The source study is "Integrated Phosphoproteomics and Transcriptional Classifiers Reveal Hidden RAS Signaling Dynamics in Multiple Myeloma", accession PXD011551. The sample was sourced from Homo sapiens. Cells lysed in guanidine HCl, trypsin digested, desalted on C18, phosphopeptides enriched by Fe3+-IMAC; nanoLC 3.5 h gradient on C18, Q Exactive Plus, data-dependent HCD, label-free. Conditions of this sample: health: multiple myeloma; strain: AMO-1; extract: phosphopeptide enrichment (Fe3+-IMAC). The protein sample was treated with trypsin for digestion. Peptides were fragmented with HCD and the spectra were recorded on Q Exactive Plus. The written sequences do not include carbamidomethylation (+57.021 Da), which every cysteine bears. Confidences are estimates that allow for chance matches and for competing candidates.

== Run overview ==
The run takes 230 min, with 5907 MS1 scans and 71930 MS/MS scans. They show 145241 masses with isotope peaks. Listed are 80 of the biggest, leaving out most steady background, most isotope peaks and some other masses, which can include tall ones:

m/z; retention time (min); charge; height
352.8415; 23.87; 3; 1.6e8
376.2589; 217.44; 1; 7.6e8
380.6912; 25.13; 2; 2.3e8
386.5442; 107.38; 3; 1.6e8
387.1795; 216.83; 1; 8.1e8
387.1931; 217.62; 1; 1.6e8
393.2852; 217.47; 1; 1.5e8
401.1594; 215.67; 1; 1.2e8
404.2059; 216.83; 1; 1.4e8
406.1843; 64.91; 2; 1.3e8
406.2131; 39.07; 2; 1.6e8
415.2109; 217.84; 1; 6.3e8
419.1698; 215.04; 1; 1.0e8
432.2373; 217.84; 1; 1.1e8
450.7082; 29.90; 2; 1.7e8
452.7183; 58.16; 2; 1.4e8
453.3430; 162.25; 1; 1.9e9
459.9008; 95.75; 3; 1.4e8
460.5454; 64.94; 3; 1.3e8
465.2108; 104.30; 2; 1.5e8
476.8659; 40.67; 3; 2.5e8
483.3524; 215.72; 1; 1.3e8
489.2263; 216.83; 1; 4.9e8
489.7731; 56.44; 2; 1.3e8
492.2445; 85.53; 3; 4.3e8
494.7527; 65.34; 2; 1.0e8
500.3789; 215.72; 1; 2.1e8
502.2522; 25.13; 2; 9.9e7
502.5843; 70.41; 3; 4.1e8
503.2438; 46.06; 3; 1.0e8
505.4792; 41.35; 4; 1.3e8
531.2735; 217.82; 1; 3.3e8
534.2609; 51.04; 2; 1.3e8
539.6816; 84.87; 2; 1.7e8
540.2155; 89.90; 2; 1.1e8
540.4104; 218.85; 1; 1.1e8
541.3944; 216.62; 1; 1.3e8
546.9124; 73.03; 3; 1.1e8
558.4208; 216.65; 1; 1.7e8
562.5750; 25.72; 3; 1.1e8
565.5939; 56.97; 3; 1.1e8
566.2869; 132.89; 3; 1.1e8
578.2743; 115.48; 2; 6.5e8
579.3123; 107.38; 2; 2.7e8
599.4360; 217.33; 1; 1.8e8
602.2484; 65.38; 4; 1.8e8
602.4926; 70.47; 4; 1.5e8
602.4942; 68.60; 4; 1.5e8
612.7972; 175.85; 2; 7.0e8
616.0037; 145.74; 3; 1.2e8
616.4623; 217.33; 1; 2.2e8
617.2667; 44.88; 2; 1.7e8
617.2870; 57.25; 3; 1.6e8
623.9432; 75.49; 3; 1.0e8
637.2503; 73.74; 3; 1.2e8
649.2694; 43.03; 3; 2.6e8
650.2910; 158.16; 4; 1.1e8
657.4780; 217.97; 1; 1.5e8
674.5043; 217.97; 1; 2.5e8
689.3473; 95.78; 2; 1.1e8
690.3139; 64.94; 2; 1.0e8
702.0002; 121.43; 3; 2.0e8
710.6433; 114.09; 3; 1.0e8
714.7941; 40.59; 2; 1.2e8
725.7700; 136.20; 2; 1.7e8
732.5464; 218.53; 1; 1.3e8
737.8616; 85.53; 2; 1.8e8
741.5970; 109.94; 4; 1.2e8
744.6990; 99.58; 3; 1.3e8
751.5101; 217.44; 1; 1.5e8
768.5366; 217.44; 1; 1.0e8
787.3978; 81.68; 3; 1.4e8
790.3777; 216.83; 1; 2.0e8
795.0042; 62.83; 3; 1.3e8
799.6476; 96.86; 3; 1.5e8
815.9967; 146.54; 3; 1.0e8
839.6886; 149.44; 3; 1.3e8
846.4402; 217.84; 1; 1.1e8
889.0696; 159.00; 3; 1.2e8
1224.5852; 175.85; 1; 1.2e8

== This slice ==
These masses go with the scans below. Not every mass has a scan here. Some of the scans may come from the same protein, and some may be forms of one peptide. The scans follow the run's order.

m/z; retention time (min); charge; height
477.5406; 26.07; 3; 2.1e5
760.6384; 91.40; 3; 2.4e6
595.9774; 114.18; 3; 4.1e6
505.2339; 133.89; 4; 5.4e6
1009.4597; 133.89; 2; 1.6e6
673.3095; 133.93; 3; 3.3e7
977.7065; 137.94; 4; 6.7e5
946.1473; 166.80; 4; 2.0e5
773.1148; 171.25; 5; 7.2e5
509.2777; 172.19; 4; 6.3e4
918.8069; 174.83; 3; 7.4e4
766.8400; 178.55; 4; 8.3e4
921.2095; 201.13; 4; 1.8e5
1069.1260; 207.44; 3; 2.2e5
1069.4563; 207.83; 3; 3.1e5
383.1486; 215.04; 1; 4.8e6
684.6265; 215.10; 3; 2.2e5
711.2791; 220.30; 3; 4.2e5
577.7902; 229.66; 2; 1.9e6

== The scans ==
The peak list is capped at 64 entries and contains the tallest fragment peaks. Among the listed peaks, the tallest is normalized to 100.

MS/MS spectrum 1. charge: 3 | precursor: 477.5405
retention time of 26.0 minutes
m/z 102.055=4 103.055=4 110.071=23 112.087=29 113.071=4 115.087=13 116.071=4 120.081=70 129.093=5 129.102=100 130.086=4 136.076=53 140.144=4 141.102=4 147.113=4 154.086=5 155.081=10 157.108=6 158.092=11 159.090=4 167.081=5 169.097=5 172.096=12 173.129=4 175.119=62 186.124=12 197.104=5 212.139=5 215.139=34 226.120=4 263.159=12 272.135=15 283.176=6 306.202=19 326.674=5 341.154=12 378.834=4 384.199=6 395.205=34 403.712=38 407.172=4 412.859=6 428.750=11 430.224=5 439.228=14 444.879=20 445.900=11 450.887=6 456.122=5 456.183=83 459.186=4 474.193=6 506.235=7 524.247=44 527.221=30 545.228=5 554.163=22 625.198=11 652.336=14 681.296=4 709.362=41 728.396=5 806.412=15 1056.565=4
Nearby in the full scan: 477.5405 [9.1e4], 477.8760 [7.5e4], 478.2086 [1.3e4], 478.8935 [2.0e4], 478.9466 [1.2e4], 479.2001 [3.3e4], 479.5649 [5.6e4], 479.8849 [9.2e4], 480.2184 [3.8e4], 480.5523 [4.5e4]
Ion assignments: 175.119 y1 | 395.205 y3 | 524.247 y4 | 652.336 y5 | 326.674 y5(2+) | 709.362 y6 | 806.412 y7 | 403.712 y7(2+) | 439.228 y8(2+) | 272.135 b2 | 554.163 b4 | 625.198 b5 | 157.108 y1-H2O | 158.092 y1-NH3 | 506.235 y4-H2O | 430.224 y8-H2O(2+) | 341.154 b3-H3PO4 | 456.183 b4-H3PO4 | 527.221 b5-H3PO4 | 681.296 b7-H3PO4 | 444.879 p-H3PO4(3+) | 141.102 internal AP-CO | 155.081 internal PG | 169.097 internal AP | 186.124 internal GK | 226.120 internal APG | 283.176 internal PGK | 102.055 imm E | 112.087 imm R-NH3 | 136.076 imm Y
Possible peptides: {"RDS[Phospho]DAPGKEGYR": 0.99}
Source protein: PHD finger protein 13 (PHF13, Q86YI8)

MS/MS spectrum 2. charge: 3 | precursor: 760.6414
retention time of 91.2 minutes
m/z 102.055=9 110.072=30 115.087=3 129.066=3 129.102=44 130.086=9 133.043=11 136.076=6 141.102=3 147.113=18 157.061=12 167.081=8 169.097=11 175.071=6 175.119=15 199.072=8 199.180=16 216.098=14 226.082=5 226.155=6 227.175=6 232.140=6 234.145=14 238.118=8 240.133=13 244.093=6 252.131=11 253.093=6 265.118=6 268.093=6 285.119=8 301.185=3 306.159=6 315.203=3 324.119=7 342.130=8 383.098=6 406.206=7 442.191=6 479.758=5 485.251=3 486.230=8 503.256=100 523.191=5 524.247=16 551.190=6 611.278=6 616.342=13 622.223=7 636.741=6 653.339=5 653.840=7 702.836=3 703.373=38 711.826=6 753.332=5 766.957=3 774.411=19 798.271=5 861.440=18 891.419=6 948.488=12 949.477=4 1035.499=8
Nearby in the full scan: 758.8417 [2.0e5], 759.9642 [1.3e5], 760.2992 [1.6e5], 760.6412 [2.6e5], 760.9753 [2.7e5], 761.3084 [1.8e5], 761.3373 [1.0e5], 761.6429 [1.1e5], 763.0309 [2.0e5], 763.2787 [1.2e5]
Ion assignments: 175.119 y1 | 232.140 y2 | 406.206 y4 | 503.256 y5 | 252.131 y5(2+) | 616.342 y6 | 703.373 y7 | 774.411 y8 | 861.440 y9 | 1035.499 y11 | 216.098 b2 | 383.098 b3 | 551.190 b5 | 622.223 b6 | 485.251 y5-H2O | 486.230 y5-NH3 | 199.072 b2-NH3 | 285.119 b3-H3PO4 | 524.247 b6-H3PO4 | 611.278 b7-H3PO4 | 523.191 a5 | 141.102 internal PA-CO | 157.061 internal SS-H2O | 169.097 internal PA | 175.071 internal SS | 240.133 internal PAA | 442.191 internal PAASD | 133.043 imm C(cam)
Possible peptides: {"SQS[Phospho]PAASDCSSSSSSASLPSSGR": 0.99}
Source protein: BAG family molecular chaperone regulator 3 (BAG3, O95817)

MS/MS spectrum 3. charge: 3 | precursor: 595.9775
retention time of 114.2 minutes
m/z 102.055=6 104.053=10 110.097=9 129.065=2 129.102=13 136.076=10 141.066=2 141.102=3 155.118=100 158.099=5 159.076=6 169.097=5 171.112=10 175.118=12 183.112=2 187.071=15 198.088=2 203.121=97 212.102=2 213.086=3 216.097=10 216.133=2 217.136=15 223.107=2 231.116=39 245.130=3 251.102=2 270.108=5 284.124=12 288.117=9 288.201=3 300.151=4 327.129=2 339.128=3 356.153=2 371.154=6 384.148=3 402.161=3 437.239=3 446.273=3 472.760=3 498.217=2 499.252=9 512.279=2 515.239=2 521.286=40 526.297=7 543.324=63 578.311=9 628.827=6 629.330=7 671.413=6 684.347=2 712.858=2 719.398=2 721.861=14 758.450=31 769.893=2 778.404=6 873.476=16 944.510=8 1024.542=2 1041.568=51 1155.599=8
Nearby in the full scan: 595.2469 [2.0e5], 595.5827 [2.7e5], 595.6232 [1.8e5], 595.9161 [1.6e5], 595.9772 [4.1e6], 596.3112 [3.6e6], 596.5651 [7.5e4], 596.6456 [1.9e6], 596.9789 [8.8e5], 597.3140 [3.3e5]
Ion assignments: 175.118 y1 | 288.201 y2 | 446.273 y4 | 543.324 y5 | 671.413 y6 | 758.450 y7 | 873.476 y8 | 437.239 y8(2+) | 944.510 y9 | 472.760 y9(2+) | 1041.568 y10 | 521.286 y10(2+) | 1155.599 y11 | 578.311 y11(2+) | 628.827 y12(2+) | 721.861 y14(2+) | 778.404 y15(2+) | 231.116 b2 | 526.297 y5-NH3 | 1024.542 y10-NH3 | 512.279 y10-H2O(2+) | 684.347 y13-H2O(2+) | 712.858 y14-H2O(2+) | 769.893 y15-NH3(2+) | 203.121 a2 | 141.066 internal GT-H2O | 141.102 internal PA-CO | 159.076 internal GT | 169.097 internal PA | 171.112 internal LG | 187.071 internal GE | 198.088 internal TN-H2O | 212.102 internal NP | 216.097 internal TN | 216.133 internal SK | 217.136 internal ML-CO | 245.130 internal ML | 270.108 internal GET-H2O | 284.124 internal PAD | 288.117 internal GET | 371.154 internal PADS | 402.161 internal GETN | 499.252 internal PADSK | 102.055 imm E | 104.053 imm M | 629.330 y12(2+) iso1
Possible peptides: {"VMLGETNPADSKPGTIR": 0.99}
Source protein: Isoform 3 of Nucleoside diphosphate kinase B (NME2, P22392-2) (or a close relative)

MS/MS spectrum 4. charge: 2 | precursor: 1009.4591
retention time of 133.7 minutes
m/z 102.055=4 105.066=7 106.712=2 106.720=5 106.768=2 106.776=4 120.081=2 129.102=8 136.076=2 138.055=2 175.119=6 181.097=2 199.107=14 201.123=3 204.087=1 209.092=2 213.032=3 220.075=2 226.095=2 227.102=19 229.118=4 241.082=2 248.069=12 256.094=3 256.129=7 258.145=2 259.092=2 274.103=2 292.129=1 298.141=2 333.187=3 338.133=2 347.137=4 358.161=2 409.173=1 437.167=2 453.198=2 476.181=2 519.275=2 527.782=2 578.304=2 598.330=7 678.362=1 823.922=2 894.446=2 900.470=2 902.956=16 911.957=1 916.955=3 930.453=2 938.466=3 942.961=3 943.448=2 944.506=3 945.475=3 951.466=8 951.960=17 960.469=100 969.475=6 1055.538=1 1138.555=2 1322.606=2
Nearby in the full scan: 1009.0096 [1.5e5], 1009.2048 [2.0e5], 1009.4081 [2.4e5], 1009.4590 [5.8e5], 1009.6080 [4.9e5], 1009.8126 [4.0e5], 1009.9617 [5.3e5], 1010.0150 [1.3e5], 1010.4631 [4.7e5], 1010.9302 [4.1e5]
Ion assignments: 175.119 y1 | 333.187 y3 | 274.103 b3 | 437.167 b4 | 1322.606 b11 | 598.330 y6-H3PO4 | 527.782 y9-H3PO4(2+) | 578.304 y10-H3PO4(2+) | 678.362 y12-H3PO4(2+) | 823.922 y14-H3PO4(2+) | 902.956 y16-H3PO4(2+) | 256.094 b3-H2O | 409.173 a4 | 960.469 p-H3PO4(2+) | 201.123 internal SI | 292.129 internal YQ | 136.076 imm Y
Possible peptides: {"DSAYQSITHYRPVS[Phospho]ASR": 0.90, "DSAYQSITHYRPVSAS[Phospho]R": 0.05}
Source protein: Emerin (EMD, P50402)

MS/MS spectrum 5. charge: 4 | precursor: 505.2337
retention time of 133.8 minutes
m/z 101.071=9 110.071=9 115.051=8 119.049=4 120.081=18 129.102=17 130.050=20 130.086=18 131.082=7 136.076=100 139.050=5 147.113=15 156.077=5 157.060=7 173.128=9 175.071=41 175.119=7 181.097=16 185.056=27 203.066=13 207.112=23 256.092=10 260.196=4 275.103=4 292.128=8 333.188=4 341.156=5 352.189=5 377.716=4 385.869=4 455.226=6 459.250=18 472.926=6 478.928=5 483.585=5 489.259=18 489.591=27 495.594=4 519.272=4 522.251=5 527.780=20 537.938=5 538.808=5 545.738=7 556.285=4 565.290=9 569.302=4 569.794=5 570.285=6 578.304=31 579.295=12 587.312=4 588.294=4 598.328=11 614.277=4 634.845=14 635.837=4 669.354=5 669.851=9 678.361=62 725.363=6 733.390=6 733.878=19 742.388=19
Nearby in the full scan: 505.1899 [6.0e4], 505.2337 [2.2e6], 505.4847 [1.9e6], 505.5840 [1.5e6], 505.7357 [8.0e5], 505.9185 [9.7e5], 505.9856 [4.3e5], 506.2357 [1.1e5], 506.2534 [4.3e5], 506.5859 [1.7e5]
Ion assignments: 175.119 y1 | 333.188 y3 | 203.066 b2 | 598.328 y6-H3PO4 | 377.716 y7-H3PO4(2+) | 459.250 y8-H3PO4(2+) | 527.780 y9-H3PO4(2+) | 578.304 y10-H3PO4(2+) | 634.845 y11-H3PO4(2+) | 678.361 y12-H3PO4(2+) | 742.388 y13-H3PO4(2+) | 185.056 b2-H2O | 256.092 b3-H2O | 175.071 a2 | 292.128 internal YQ | 101.071 imm Q | 110.071 imm H | 136.076 imm Y
Possible peptides: {"DSAYQSITHYRPVS[Phospho]ASR": 0.85, "DSAYQSITHYRPVSAS[Phospho]R": 0.10}
Source protein: Emerin (EMD, P50402)

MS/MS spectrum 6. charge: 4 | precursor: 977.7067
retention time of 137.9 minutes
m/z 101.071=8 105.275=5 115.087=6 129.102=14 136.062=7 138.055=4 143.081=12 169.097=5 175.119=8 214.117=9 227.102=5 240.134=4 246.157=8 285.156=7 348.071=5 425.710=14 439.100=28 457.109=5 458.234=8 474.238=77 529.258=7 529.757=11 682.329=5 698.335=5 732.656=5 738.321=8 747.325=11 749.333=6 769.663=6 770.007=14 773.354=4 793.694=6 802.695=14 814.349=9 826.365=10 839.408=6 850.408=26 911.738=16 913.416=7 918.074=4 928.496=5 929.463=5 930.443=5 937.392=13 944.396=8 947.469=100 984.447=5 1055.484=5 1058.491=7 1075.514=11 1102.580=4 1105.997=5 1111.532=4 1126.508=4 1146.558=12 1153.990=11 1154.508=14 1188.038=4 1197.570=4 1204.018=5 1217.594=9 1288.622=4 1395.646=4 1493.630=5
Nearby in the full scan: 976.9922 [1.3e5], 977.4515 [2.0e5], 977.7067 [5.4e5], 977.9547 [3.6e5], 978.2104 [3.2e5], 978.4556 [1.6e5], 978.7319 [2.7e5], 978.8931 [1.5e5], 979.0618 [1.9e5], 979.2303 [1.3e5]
Ion assignments: 175.119 y1 | 458.234 y4 | 682.329 y6 | 850.408 y8 | 425.710 y8(2+) | 947.469 y9 | 474.238 y9(2+) | 1075.514 y10 | 1146.558 y11 | 1217.594 y12 | 1288.622 y13 | 749.333 b6 | 937.392 b8 | 1493.630 b13 | 747.325 b13(2+) | 1153.990 b20(2+) | 769.663 b20(3+) | 802.695 b21(3+) | 826.365 b22(3+) | 929.463 y9-H2O | 930.443 y9-NH3 | 1058.491 y10-NH3 | 529.258 y10-H2O(2+) | 529.757 y10-NH3(2+) | 839.408 b8-H3PO4 | 1395.646 b13-H3PO4 | 698.335 b13-H3PO4(2+) | 738.321 b13-H2O(2+) | 115.087 internal AA-CO | 143.081 internal AA | 169.097 internal PA | 214.117 internal AAA | 227.102 internal PE | 285.156 internal GQV | 101.071 imm Q
Possible peptides: {"SQS[Phospho]PLRGMPETTQPDKQCGQVAAAAAAQPPASHGPER isolated at M+1": 0.60, "S[Phospho]QSPLRGMPETTQPDKQCGQVAAAAAAQPPASHGPER isolated at M+1": 0.25}
Source protein: BAG family molecular chaperone regulator 3 (BAG3, O95817)

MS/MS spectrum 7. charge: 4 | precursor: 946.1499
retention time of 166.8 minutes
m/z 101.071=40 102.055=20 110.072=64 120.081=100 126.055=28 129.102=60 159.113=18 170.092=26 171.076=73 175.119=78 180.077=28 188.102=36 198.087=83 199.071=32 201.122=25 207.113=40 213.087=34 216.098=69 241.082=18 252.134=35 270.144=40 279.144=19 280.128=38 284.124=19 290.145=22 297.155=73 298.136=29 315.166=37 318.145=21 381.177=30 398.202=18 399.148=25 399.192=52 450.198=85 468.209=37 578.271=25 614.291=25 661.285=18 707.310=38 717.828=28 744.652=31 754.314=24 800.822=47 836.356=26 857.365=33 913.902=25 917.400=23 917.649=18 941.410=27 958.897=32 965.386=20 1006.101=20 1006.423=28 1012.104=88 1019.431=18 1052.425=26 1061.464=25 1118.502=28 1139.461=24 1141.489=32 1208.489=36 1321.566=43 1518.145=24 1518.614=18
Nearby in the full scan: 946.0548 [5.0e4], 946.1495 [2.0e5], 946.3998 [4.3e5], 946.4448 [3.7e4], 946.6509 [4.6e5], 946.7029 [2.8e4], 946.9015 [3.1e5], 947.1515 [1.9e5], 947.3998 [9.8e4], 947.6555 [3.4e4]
Ion assignments: 175.119 y1 | 290.145 y2 | 578.271 y4 | 707.310 y5 | 836.356 y6 | 1052.425 y8 | 1139.461 y9 | 216.098 b2 | 315.166 b3 | 1208.489 y10-H3PO4 | 1321.566 y11-H3PO4 | 661.285 y11-H3PO4(2+) | 717.828 y12-H3PO4(2+) | 958.897 y16-H3PO4(2+) | 198.087 b2-H2O | 199.071 b2-NH3 | 297.155 b3-H2O | 298.136 b3-NH3 | 398.202 b4-H2O | 101.071 a1 | 188.102 a2 | 201.122 internal VT | 213.087 internal PD | 284.124 internal PDA | 399.148 internal PDAD | 102.055 imm E | 110.072 imm H | 120.081 imm F
Possible peptides: {"QSVTSFPDADAFHHQVHDDDLLS[Phospho]SSEEECKDR": 0.80, "QSVTSFPDADAFHHQVHDDDLLSS[Phospho]SEEECKDR": 0.05}
Source protein: Emerin (EMD, P50402)

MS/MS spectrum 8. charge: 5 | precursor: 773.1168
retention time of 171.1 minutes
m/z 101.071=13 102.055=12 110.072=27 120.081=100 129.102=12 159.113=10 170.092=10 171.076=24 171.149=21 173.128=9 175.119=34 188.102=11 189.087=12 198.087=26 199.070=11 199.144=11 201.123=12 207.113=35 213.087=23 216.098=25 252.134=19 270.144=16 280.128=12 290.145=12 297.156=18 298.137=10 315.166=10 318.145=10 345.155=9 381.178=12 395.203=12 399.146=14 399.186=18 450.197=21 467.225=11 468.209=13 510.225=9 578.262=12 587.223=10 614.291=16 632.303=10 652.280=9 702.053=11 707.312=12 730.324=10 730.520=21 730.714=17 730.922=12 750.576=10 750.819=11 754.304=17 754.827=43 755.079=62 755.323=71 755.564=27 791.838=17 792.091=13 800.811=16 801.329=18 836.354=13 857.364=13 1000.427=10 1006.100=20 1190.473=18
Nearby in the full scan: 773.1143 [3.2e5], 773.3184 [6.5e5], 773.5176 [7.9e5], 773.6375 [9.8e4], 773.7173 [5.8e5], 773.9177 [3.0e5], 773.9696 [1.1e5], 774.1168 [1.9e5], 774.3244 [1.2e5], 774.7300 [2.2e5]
Ion assignments: 175.119 y1 | 290.145 y2 | 707.312 y5 | 836.354 y6 | 216.098 b2 | 315.166 b3 | 345.155 y5-H2O(2+) | 198.087 b2-H2O | 199.070 b2-NH3 | 297.156 b3-H2O | 298.137 b3-NH3 | 399.186 b4-NH3 | 632.303 b6-H2O | 101.071 a1 | 188.102 a2 | 102.055 imm E | 110.072 imm H | 120.081 imm F
Possible peptides: {"QSVTSFPDADAFHHQVHDDDLLS[Phospho]SS[Phospho]EEECKDR": 0.15, "QSVTSFPDADAFHHQVHDDDLLSS[Phospho]S[Phospho]EEECKDR": 0.10, "QSVTSFPDADAFHHQVHDDDLLS[Phospho]S[Phospho]SEEECKDR": 0.10, "QSVTS[Phospho]FPDADAFHHQVHDDDLLS[Phospho]SSEEECKDR": 0.05}
Source protein: Emerin (EMD, P50402), if the peptide is right

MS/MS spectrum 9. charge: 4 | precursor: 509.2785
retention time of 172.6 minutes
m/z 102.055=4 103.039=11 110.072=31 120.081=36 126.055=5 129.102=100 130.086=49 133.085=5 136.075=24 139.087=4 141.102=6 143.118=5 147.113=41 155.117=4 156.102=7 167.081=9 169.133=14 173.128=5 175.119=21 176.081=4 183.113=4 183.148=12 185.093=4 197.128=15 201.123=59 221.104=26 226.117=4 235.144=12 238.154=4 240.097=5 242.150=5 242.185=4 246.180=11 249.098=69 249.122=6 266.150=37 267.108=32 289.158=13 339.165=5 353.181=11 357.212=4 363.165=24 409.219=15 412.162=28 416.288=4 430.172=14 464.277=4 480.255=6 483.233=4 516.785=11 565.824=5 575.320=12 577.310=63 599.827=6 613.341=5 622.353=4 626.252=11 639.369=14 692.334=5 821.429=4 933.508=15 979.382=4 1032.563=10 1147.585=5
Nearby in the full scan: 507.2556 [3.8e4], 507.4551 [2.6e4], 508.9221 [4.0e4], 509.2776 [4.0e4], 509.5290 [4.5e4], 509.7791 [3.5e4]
Ion assignments: 147.113 y1 | 246.180 y2 | 416.288 y4 | 575.320 y10(2+) | 639.369 y11(2+) | 464.277 y12(3+) | 267.108 b2 | 430.172 b3 | 129.102 y1-H2O | 130.086 y1-NH3 | 249.098 b2-H2O | 412.162 b3-H2O | 626.252 b5-H2O | 692.334 b11-NH3(2+) | 102.055 a1 | 242.150 internal AGL | 357.212 internal DLK | 110.072 imm H | 120.081 imm F | 136.075 imm Y
Possible peptides: {"EHYVDLKDRPFFAGLVK": 0.95}
Source protein: Isoform 3 of Nucleoside diphosphate kinase B (NME2, P22392-2) (or a close relative)

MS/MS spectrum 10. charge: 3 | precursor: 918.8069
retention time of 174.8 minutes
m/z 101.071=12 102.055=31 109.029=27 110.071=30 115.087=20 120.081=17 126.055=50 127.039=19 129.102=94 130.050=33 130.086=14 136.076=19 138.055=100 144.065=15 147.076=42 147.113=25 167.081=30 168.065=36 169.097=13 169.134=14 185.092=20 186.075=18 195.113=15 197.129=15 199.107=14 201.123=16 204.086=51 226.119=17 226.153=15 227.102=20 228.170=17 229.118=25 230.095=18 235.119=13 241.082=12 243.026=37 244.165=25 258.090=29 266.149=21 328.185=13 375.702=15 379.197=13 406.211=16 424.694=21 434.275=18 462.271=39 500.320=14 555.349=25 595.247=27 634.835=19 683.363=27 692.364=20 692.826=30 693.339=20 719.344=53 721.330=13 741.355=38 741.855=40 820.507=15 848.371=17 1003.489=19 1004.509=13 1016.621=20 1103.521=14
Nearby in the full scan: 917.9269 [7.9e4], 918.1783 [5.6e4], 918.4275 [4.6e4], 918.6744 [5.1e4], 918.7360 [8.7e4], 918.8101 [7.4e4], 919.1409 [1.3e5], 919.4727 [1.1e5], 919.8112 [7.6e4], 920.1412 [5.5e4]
Ion assignments: 147.113 y1 | 244.165 y2 | 595.247 y5 | 1103.521 y11 | 692.826 y14(2+) | 741.355 y15(2+) | 1003.489 y20(2+) | 229.118 b2 | 328.185 b3 | 555.349 b5 | 1016.621 b10 | 129.102 y1-H2O | 130.086 y1-NH3 | 226.153 y2-H2O | 692.364 y15-H3PO4(2+) | 201.123 a2 | 266.149 internal PPA | 379.197 internal PPPS | 462.271 internal PPAPV | 102.055 imm E | 741.855 y15(2+) iso1
Possible peptides: {"VEVKVPPAPVPCPPPSPGPSAVPSS[Phospho]PK": 0.50, "VEVKVPPAPVPCPPPSPGPSAVPS[Phospho]SPK": 0.35}
Source protein: BAG family molecular chaperone regulator 3 (BAG3, O95817)

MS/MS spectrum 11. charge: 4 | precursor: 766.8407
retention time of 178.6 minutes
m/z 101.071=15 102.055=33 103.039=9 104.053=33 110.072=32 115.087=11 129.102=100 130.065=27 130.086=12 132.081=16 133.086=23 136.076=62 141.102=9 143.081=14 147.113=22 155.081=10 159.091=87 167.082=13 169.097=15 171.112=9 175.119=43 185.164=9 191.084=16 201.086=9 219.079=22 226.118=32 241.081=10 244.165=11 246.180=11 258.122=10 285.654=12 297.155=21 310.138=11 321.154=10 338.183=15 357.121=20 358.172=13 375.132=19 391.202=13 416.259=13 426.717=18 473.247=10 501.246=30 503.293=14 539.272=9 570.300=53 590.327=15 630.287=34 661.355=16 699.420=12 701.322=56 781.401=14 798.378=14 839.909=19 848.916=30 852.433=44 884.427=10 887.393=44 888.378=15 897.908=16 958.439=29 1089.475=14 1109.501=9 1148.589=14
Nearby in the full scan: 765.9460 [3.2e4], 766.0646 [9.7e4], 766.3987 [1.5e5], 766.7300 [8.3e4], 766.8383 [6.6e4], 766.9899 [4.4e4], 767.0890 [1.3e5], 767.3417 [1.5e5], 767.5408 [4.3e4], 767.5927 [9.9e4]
Ion assignments: 175.119 y1 | 338.183 y2 | 501.246 y3 | 630.287 y4 | 701.322 y5 | 887.393 y6 | 958.439 y7 | 1089.475 y8 | 781.401 b8 | 391.202 b8(2+) | 852.433 b9 | 426.717 b9(2+) | 539.272 b11(2+) | 1148.589 b12 | 321.154 y2-NH3 | 115.087 internal AA-CO | 141.102 internal AP-CO | 143.081 internal AA | 169.097 internal AP | 201.086 internal AE | 226.118 internal PQ | 258.122 internal AW | 297.155 internal APQ | 310.138 internal PPD | 101.071 imm Q | 102.055 imm E | 104.053 imm M | 110.072 imm H | 136.076 imm Y | 159.091 imm W
Possible peptides: {"KQSHAASAAPQASS[Phospho]PPDYTMAWAEYYR": 0.60, "KQSHAASAAPQAS[Phospho]SPPDYTMAWAEYYR": 0.10, "KQSHAASAAPQASSPPDYT[Phospho]MAWAEYYR": 0.10, "KQSHAASAAPQASSPPDY[Phospho]TMAWAEYYR": 0.05}
Source protein: Far upstream element-binding protein 3 (FUBP3, Q96I24)

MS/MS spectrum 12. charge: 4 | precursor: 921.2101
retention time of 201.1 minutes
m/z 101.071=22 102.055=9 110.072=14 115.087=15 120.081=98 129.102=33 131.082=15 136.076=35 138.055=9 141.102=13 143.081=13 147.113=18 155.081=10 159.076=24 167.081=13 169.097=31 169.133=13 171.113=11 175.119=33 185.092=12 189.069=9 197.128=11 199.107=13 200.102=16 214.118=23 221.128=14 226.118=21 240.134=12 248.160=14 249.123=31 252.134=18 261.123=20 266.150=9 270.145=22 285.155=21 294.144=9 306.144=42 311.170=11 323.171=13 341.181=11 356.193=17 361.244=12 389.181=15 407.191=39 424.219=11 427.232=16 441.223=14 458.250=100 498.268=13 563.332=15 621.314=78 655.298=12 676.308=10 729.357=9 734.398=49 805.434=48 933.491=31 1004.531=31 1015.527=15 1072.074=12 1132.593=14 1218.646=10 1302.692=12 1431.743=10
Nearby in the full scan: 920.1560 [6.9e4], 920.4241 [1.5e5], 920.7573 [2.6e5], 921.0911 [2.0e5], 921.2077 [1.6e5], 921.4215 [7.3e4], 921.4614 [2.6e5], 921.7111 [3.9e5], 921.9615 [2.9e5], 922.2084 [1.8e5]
Ion assignments: 175.119 y1 | 458.250 y3 | 621.314 y4 | 734.398 y5 | 805.434 y6 | 933.491 y7 | 1004.531 y8 | 1132.593 y9 | 1302.692 y11 | 1431.743 y12 | 1015.527 y18(2+) | 1072.074 y19(2+) | 159.076 b2 | 306.144 b3 | 407.191 b4 | 441.223 y3-NH3 | 389.181 b4-H2O | 729.357 b8-H2O | 131.082 a2 | 141.102 internal PA-CO | 167.081 internal PS-H2O | 169.097 internal PA | 169.133 internal PV-CO | 171.113 internal LG | 185.092 internal PS | 197.128 internal PV | 199.107 internal TP | 200.102 internal QA | 221.128 internal FT-CO | 249.123 internal FT | 252.134 internal TPA-H2O | 261.123 internal YP | 270.145 internal TPA | 341.181 internal PATA | 356.193 internal LGQG | 101.071 imm Q | 102.055 imm E | 120.081 imm F | 136.076 imm Y
Possible peptides: {"SAFTPATATGSS[Phospho]PSPVLGQGEKVEGLQAQALYPWR": 0.35, "SAFTPATATGSSPS[Phospho]PVLGQGEKVEGLQAQALYPWR": 0.30, "SAFTPATATGS[Phospho]SPSPVLGQGEKVEGLQAQALYPWR": 0.10, "SAFTPAT[Phospho]ATGSSPSPVLGQGEKVEGLQAQALYPWR": 0.05}
Source protein: Intersectin-1 (ITSN1, Q15811)

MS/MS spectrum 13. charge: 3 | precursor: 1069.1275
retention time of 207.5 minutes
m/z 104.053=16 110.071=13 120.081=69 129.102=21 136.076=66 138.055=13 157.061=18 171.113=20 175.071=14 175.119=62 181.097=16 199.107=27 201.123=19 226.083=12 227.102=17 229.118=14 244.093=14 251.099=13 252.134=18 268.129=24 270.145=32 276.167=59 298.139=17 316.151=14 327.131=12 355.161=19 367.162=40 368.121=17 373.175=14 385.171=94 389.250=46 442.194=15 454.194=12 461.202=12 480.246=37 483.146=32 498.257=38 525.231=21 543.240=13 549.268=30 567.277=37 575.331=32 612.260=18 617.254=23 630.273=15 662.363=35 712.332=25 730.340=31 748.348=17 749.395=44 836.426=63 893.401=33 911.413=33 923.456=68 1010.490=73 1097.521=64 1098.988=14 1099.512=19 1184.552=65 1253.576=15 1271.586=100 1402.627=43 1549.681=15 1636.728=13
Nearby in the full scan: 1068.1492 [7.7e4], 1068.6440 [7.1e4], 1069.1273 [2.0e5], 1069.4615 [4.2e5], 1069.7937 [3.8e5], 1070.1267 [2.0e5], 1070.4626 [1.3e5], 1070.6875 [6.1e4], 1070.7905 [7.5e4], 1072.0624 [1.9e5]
Ion assignments: 175.119 y1 | 276.167 y2 | 389.250 y3 | 575.331 y4 | 662.363 y5 | 749.395 y6 | 836.426 y7 | 923.456 y8 | 1010.490 y9 | 1097.521 y10 | 549.268 y10(2+) | 1184.552 y11 | 1271.586 y12 | 1402.627 y13 | 1636.728 y15 | 1098.988 y21(2+) | 368.121 b3 | 483.146 b4 | 1253.576 y12-H2O | 157.061 b2-H3PO4 | 270.145 b3-H3PO4 | 385.171 b4-H3PO4 | 498.257 b5-H3PO4 | 748.348 b7-H3PO4 | 911.413 b8-H3PO4 | 171.113 internal PT-CO | 175.071 internal SS | 181.097 internal PT-H2O | 199.107 internal PT | 201.123 internal LS | 229.118 internal LD | 298.139 internal DLS-H2O | 316.151 internal DLS | 327.131 internal YY | 373.175 internal PTSS | 525.231 internal YYPT | 104.053 imm M | 120.081 imm F | 136.076 imm Y
Possible peptides: {"SS[Phospho]LDLSYYPTSSSTSFMSSSSSSSSWLTR": 0.75, "S[Phospho]SLDLSYYPTSSSTSFMSSSSSSSSWLTR": 0.20}
Source protein: Emerin (EMD, P50402)

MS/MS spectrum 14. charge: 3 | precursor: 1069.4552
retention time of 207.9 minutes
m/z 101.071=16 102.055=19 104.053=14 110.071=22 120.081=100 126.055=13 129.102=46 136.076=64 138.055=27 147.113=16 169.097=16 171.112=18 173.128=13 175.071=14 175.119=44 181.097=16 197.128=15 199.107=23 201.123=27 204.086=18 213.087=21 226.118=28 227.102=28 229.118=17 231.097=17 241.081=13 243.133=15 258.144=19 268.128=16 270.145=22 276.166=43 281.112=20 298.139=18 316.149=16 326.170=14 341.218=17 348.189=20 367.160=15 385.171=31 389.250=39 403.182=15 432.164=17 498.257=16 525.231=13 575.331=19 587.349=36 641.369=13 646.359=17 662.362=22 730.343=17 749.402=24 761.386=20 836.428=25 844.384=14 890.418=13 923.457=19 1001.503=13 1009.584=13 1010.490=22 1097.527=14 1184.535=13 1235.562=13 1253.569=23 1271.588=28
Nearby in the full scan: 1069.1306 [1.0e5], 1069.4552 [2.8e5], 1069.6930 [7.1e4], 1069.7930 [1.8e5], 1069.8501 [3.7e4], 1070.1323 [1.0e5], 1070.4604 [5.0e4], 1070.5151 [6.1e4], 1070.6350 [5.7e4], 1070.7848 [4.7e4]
Ion assignments: 175.119 y1 | 276.166 y2 | 389.250 y3 | 575.331 y4 | 662.362 y5 | 836.428 y7 | 923.457 y8 | 1010.490 y9 | 1097.527 y10 | 1271.588 y12 | 175.071 b2 | 403.182 b4 | 1253.569 y12-H2O | 270.145 b3-H2O | 385.171 b4-H2O | 498.257 b5-H2O | 171.112 internal PT-CO | 173.128 internal SL-CO | 181.097 internal PT-H2O | 199.107 internal PT | 201.123 internal SL | 229.118 internal LD | 298.139 internal SLD-H2O | 316.149 internal SLD | 525.231 internal YYPT | 104.053 imm M | 120.081 imm F | 136.076 imm Y
Possible peptides: {"SSLDLS[Phospho]YYPTSSSTSFMSSSSSSSSWLTR isolated at M+1": 0.35, "SSLDLSYYPTSSSTS[Phospho]FMSSSSSSSSWLTR isolated at M+1": 0.15, "SSLDLSYYPTSSS[Phospho]TSFMSSSSSSSSWLTR isolated at M+1": 0.10, "SSLDLSYYPTS[Phospho]SSTSFMSSSSSSSSWLTR isolated at M+1": 0.05}
Source protein: Emerin (EMD, P50402), if the peptide is right

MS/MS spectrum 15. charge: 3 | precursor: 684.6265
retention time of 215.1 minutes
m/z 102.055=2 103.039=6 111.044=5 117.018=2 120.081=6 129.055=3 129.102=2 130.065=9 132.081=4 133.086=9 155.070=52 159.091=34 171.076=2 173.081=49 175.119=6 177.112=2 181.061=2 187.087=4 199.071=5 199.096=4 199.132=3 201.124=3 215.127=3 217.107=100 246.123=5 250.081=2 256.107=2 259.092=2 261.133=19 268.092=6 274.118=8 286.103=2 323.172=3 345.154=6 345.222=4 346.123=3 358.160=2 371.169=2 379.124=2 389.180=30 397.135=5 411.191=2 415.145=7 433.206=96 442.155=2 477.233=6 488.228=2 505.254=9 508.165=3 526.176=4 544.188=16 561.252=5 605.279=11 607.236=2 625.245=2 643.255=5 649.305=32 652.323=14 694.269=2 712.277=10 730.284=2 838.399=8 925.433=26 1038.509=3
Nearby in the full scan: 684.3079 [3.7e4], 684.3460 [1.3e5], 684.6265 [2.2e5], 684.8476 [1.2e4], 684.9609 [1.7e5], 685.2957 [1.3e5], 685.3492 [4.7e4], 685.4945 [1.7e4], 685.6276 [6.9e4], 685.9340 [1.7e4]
Ion assignments: 175.119 y1 | 345.222 y3 | 505.254 y4 | 652.323 y5 | 838.399 y6 | 925.433 y7 | 1038.509 y8 | 488.228 y4-NH3 | 411.191 y6-NH3(2+) | 199.071 b2-H3PO4 | 286.103 b3-H3PO4 | 415.145 b4-H3PO4 | 544.188 b5-H3PO4 | 643.255 b6-H3PO4 | 730.284 b7-H3PO4 | 346.123 internal SEE | 358.160 internal EEV | 102.055 imm E | 120.081 imm F | 159.091 imm W
Possible peptides: {"[Acetyl]-S[Phospho]SSEEVSWISWFCGLR": 0.55, "[Acetyl]-SS[Phospho]SEEVSWISWFCGLR": 0.25, "[Acetyl]-SSS[Phospho]EEVSWISWFCGLR": 0.15}
Source protein: Casein kinase II subunit beta (CSNK2B, P67870)

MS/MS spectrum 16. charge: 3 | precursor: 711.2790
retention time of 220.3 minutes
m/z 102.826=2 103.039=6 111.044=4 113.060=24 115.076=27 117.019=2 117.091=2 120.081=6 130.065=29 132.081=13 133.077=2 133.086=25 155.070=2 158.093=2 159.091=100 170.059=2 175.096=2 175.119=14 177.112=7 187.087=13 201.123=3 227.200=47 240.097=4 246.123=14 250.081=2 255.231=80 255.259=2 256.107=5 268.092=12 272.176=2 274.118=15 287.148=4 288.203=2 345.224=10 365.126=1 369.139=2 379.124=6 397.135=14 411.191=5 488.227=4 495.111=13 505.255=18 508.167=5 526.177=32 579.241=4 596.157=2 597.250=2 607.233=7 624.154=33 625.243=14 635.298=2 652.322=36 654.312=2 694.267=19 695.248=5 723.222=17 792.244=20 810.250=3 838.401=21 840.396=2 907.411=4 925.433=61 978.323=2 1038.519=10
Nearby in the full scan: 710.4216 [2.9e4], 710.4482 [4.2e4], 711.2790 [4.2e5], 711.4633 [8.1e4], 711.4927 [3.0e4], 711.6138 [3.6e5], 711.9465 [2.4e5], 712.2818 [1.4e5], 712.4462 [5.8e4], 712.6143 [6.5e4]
Ion assignments: 175.119 y1 | 288.203 y2 | 345.224 y3 | 505.255 y4 | 652.322 y5 | 838.401 y6 | 925.433 y7 | 1038.519 y8 | 158.093 y1-NH3 | 488.227 y4-NH3 | 635.298 y5-NH3 | 411.191 y6-NH3(2+) | 495.111 b4-H3PO4 | 624.154 b5-H3PO4 | 723.222 b6-H3PO4 | 810.250 b7-H3PO4 | 201.123 internal IS | 246.123 internal SW-CO | 256.107 internal SW-H2O | 274.118 internal SW | 365.126 internal FCG | 120.081 imm F | 159.091 imm W
Possible peptides: {"[Acetyl]-S[Phospho]SS[Phospho]EEVSWISWFCGLR": 0.35, "[Acetyl]-SS[Phospho]S[Phospho]EEVSWISWFCGLR": 0.30, "[Acetyl]-S[Phospho]S[Phospho]SEEVSWISWFCGLR": 0.30}
Source protein: Casein kinase II subunit beta (CSNK2B, P67870)

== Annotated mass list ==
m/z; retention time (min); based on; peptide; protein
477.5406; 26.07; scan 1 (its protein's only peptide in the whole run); RDS[Phospho]DAPGKEGYR; PHF13 (rests on one peptide)
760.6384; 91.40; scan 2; SQS[Phospho]PAASDCSSSSSSASLPSSGR; BAG3
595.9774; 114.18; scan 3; VMLGETNPADSKPGTIR; NME2 (or a close relative)
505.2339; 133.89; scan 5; DSAYQSITHYRPVS[Phospho]ASR (site uncertain); EMD
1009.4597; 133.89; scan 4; DSAYQSITHYRPVS[Phospho]ASR (site uncertain); EMD
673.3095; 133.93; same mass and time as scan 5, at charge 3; DSAYQSITHYRPVS[Phospho]ASR (site uncertain); EMD
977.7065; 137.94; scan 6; SQS[Phospho]PLRGMPETTQPDKQCGQVAAAAAAQPPASHGPER isolated at M+1 (site uncertain); BAG3
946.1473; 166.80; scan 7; QSVTSFPDADAFHHQVHDDDLLS[Phospho]SSEEECKDR (site uncertain); EMD
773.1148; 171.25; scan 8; QSVTSFPDADAFHHQVHDDDLLS[Phospho]SS[Phospho]EEECKDR (only a guess); EMD, if the peptide is right
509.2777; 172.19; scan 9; EHYVDLKDRPFFAGLVK; NME2 (or a close relative)
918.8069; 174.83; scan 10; VEVKVPPAPVPCPPPSPGPSAVPSS[Phospho]PK (site uncertain); BAG3
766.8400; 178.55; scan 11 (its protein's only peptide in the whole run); KQSHAASAAPQASS[Phospho]PPDYTMAWAEYYR (site uncertain); FUBP3 (rests on one peptide)
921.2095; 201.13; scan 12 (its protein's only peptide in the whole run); SAFTPATATGSS[Phospho]PSPVLGQGEKVEGLQAQALYPWR (site uncertain); ITSN1 (rests on one peptide)
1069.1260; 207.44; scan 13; SS[Phospho]LDLSYYPTSSSTSFMSSSSSSSSWLTR (site uncertain); EMD
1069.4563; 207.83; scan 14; SSLDLS[Phospho]YYPTSSSTSFMSSSSSSSSWLTR isolated at M+1 (only a guess); EMD, if the peptide is right
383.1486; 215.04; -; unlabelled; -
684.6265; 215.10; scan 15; [Acetyl]-S[Phospho]SSEEVSWISWFCGLR (site uncertain); CSNK2B
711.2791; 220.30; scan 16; [Acetyl]-S[Phospho]SS[Phospho]EEVSWISWFCGLR (site uncertain); CSNK2B
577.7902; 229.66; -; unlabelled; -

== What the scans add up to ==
- Scans 2, 6 and 10: 3 peptides of BAG family molecular chaperone regulator 3 (BAG3, O95817). These scans cover residues 134-193 and 362-388 of its 575 residues.
- Scans 3 and 9: 2 peptides of Isoform 3 of Nucleoside diphosphate kinase B (NME2, P22392-2). These scans cover residues 50-66 and 89-105 of its 267 residues. Each could also come from a close relative.
- Scans 4, 5, 7 and 13: 3 peptides of Emerin (EMD, P50402). These scans cover residues 119-150 and 158-203 of its 254 residues. Scans 8 and 14 may belong here too.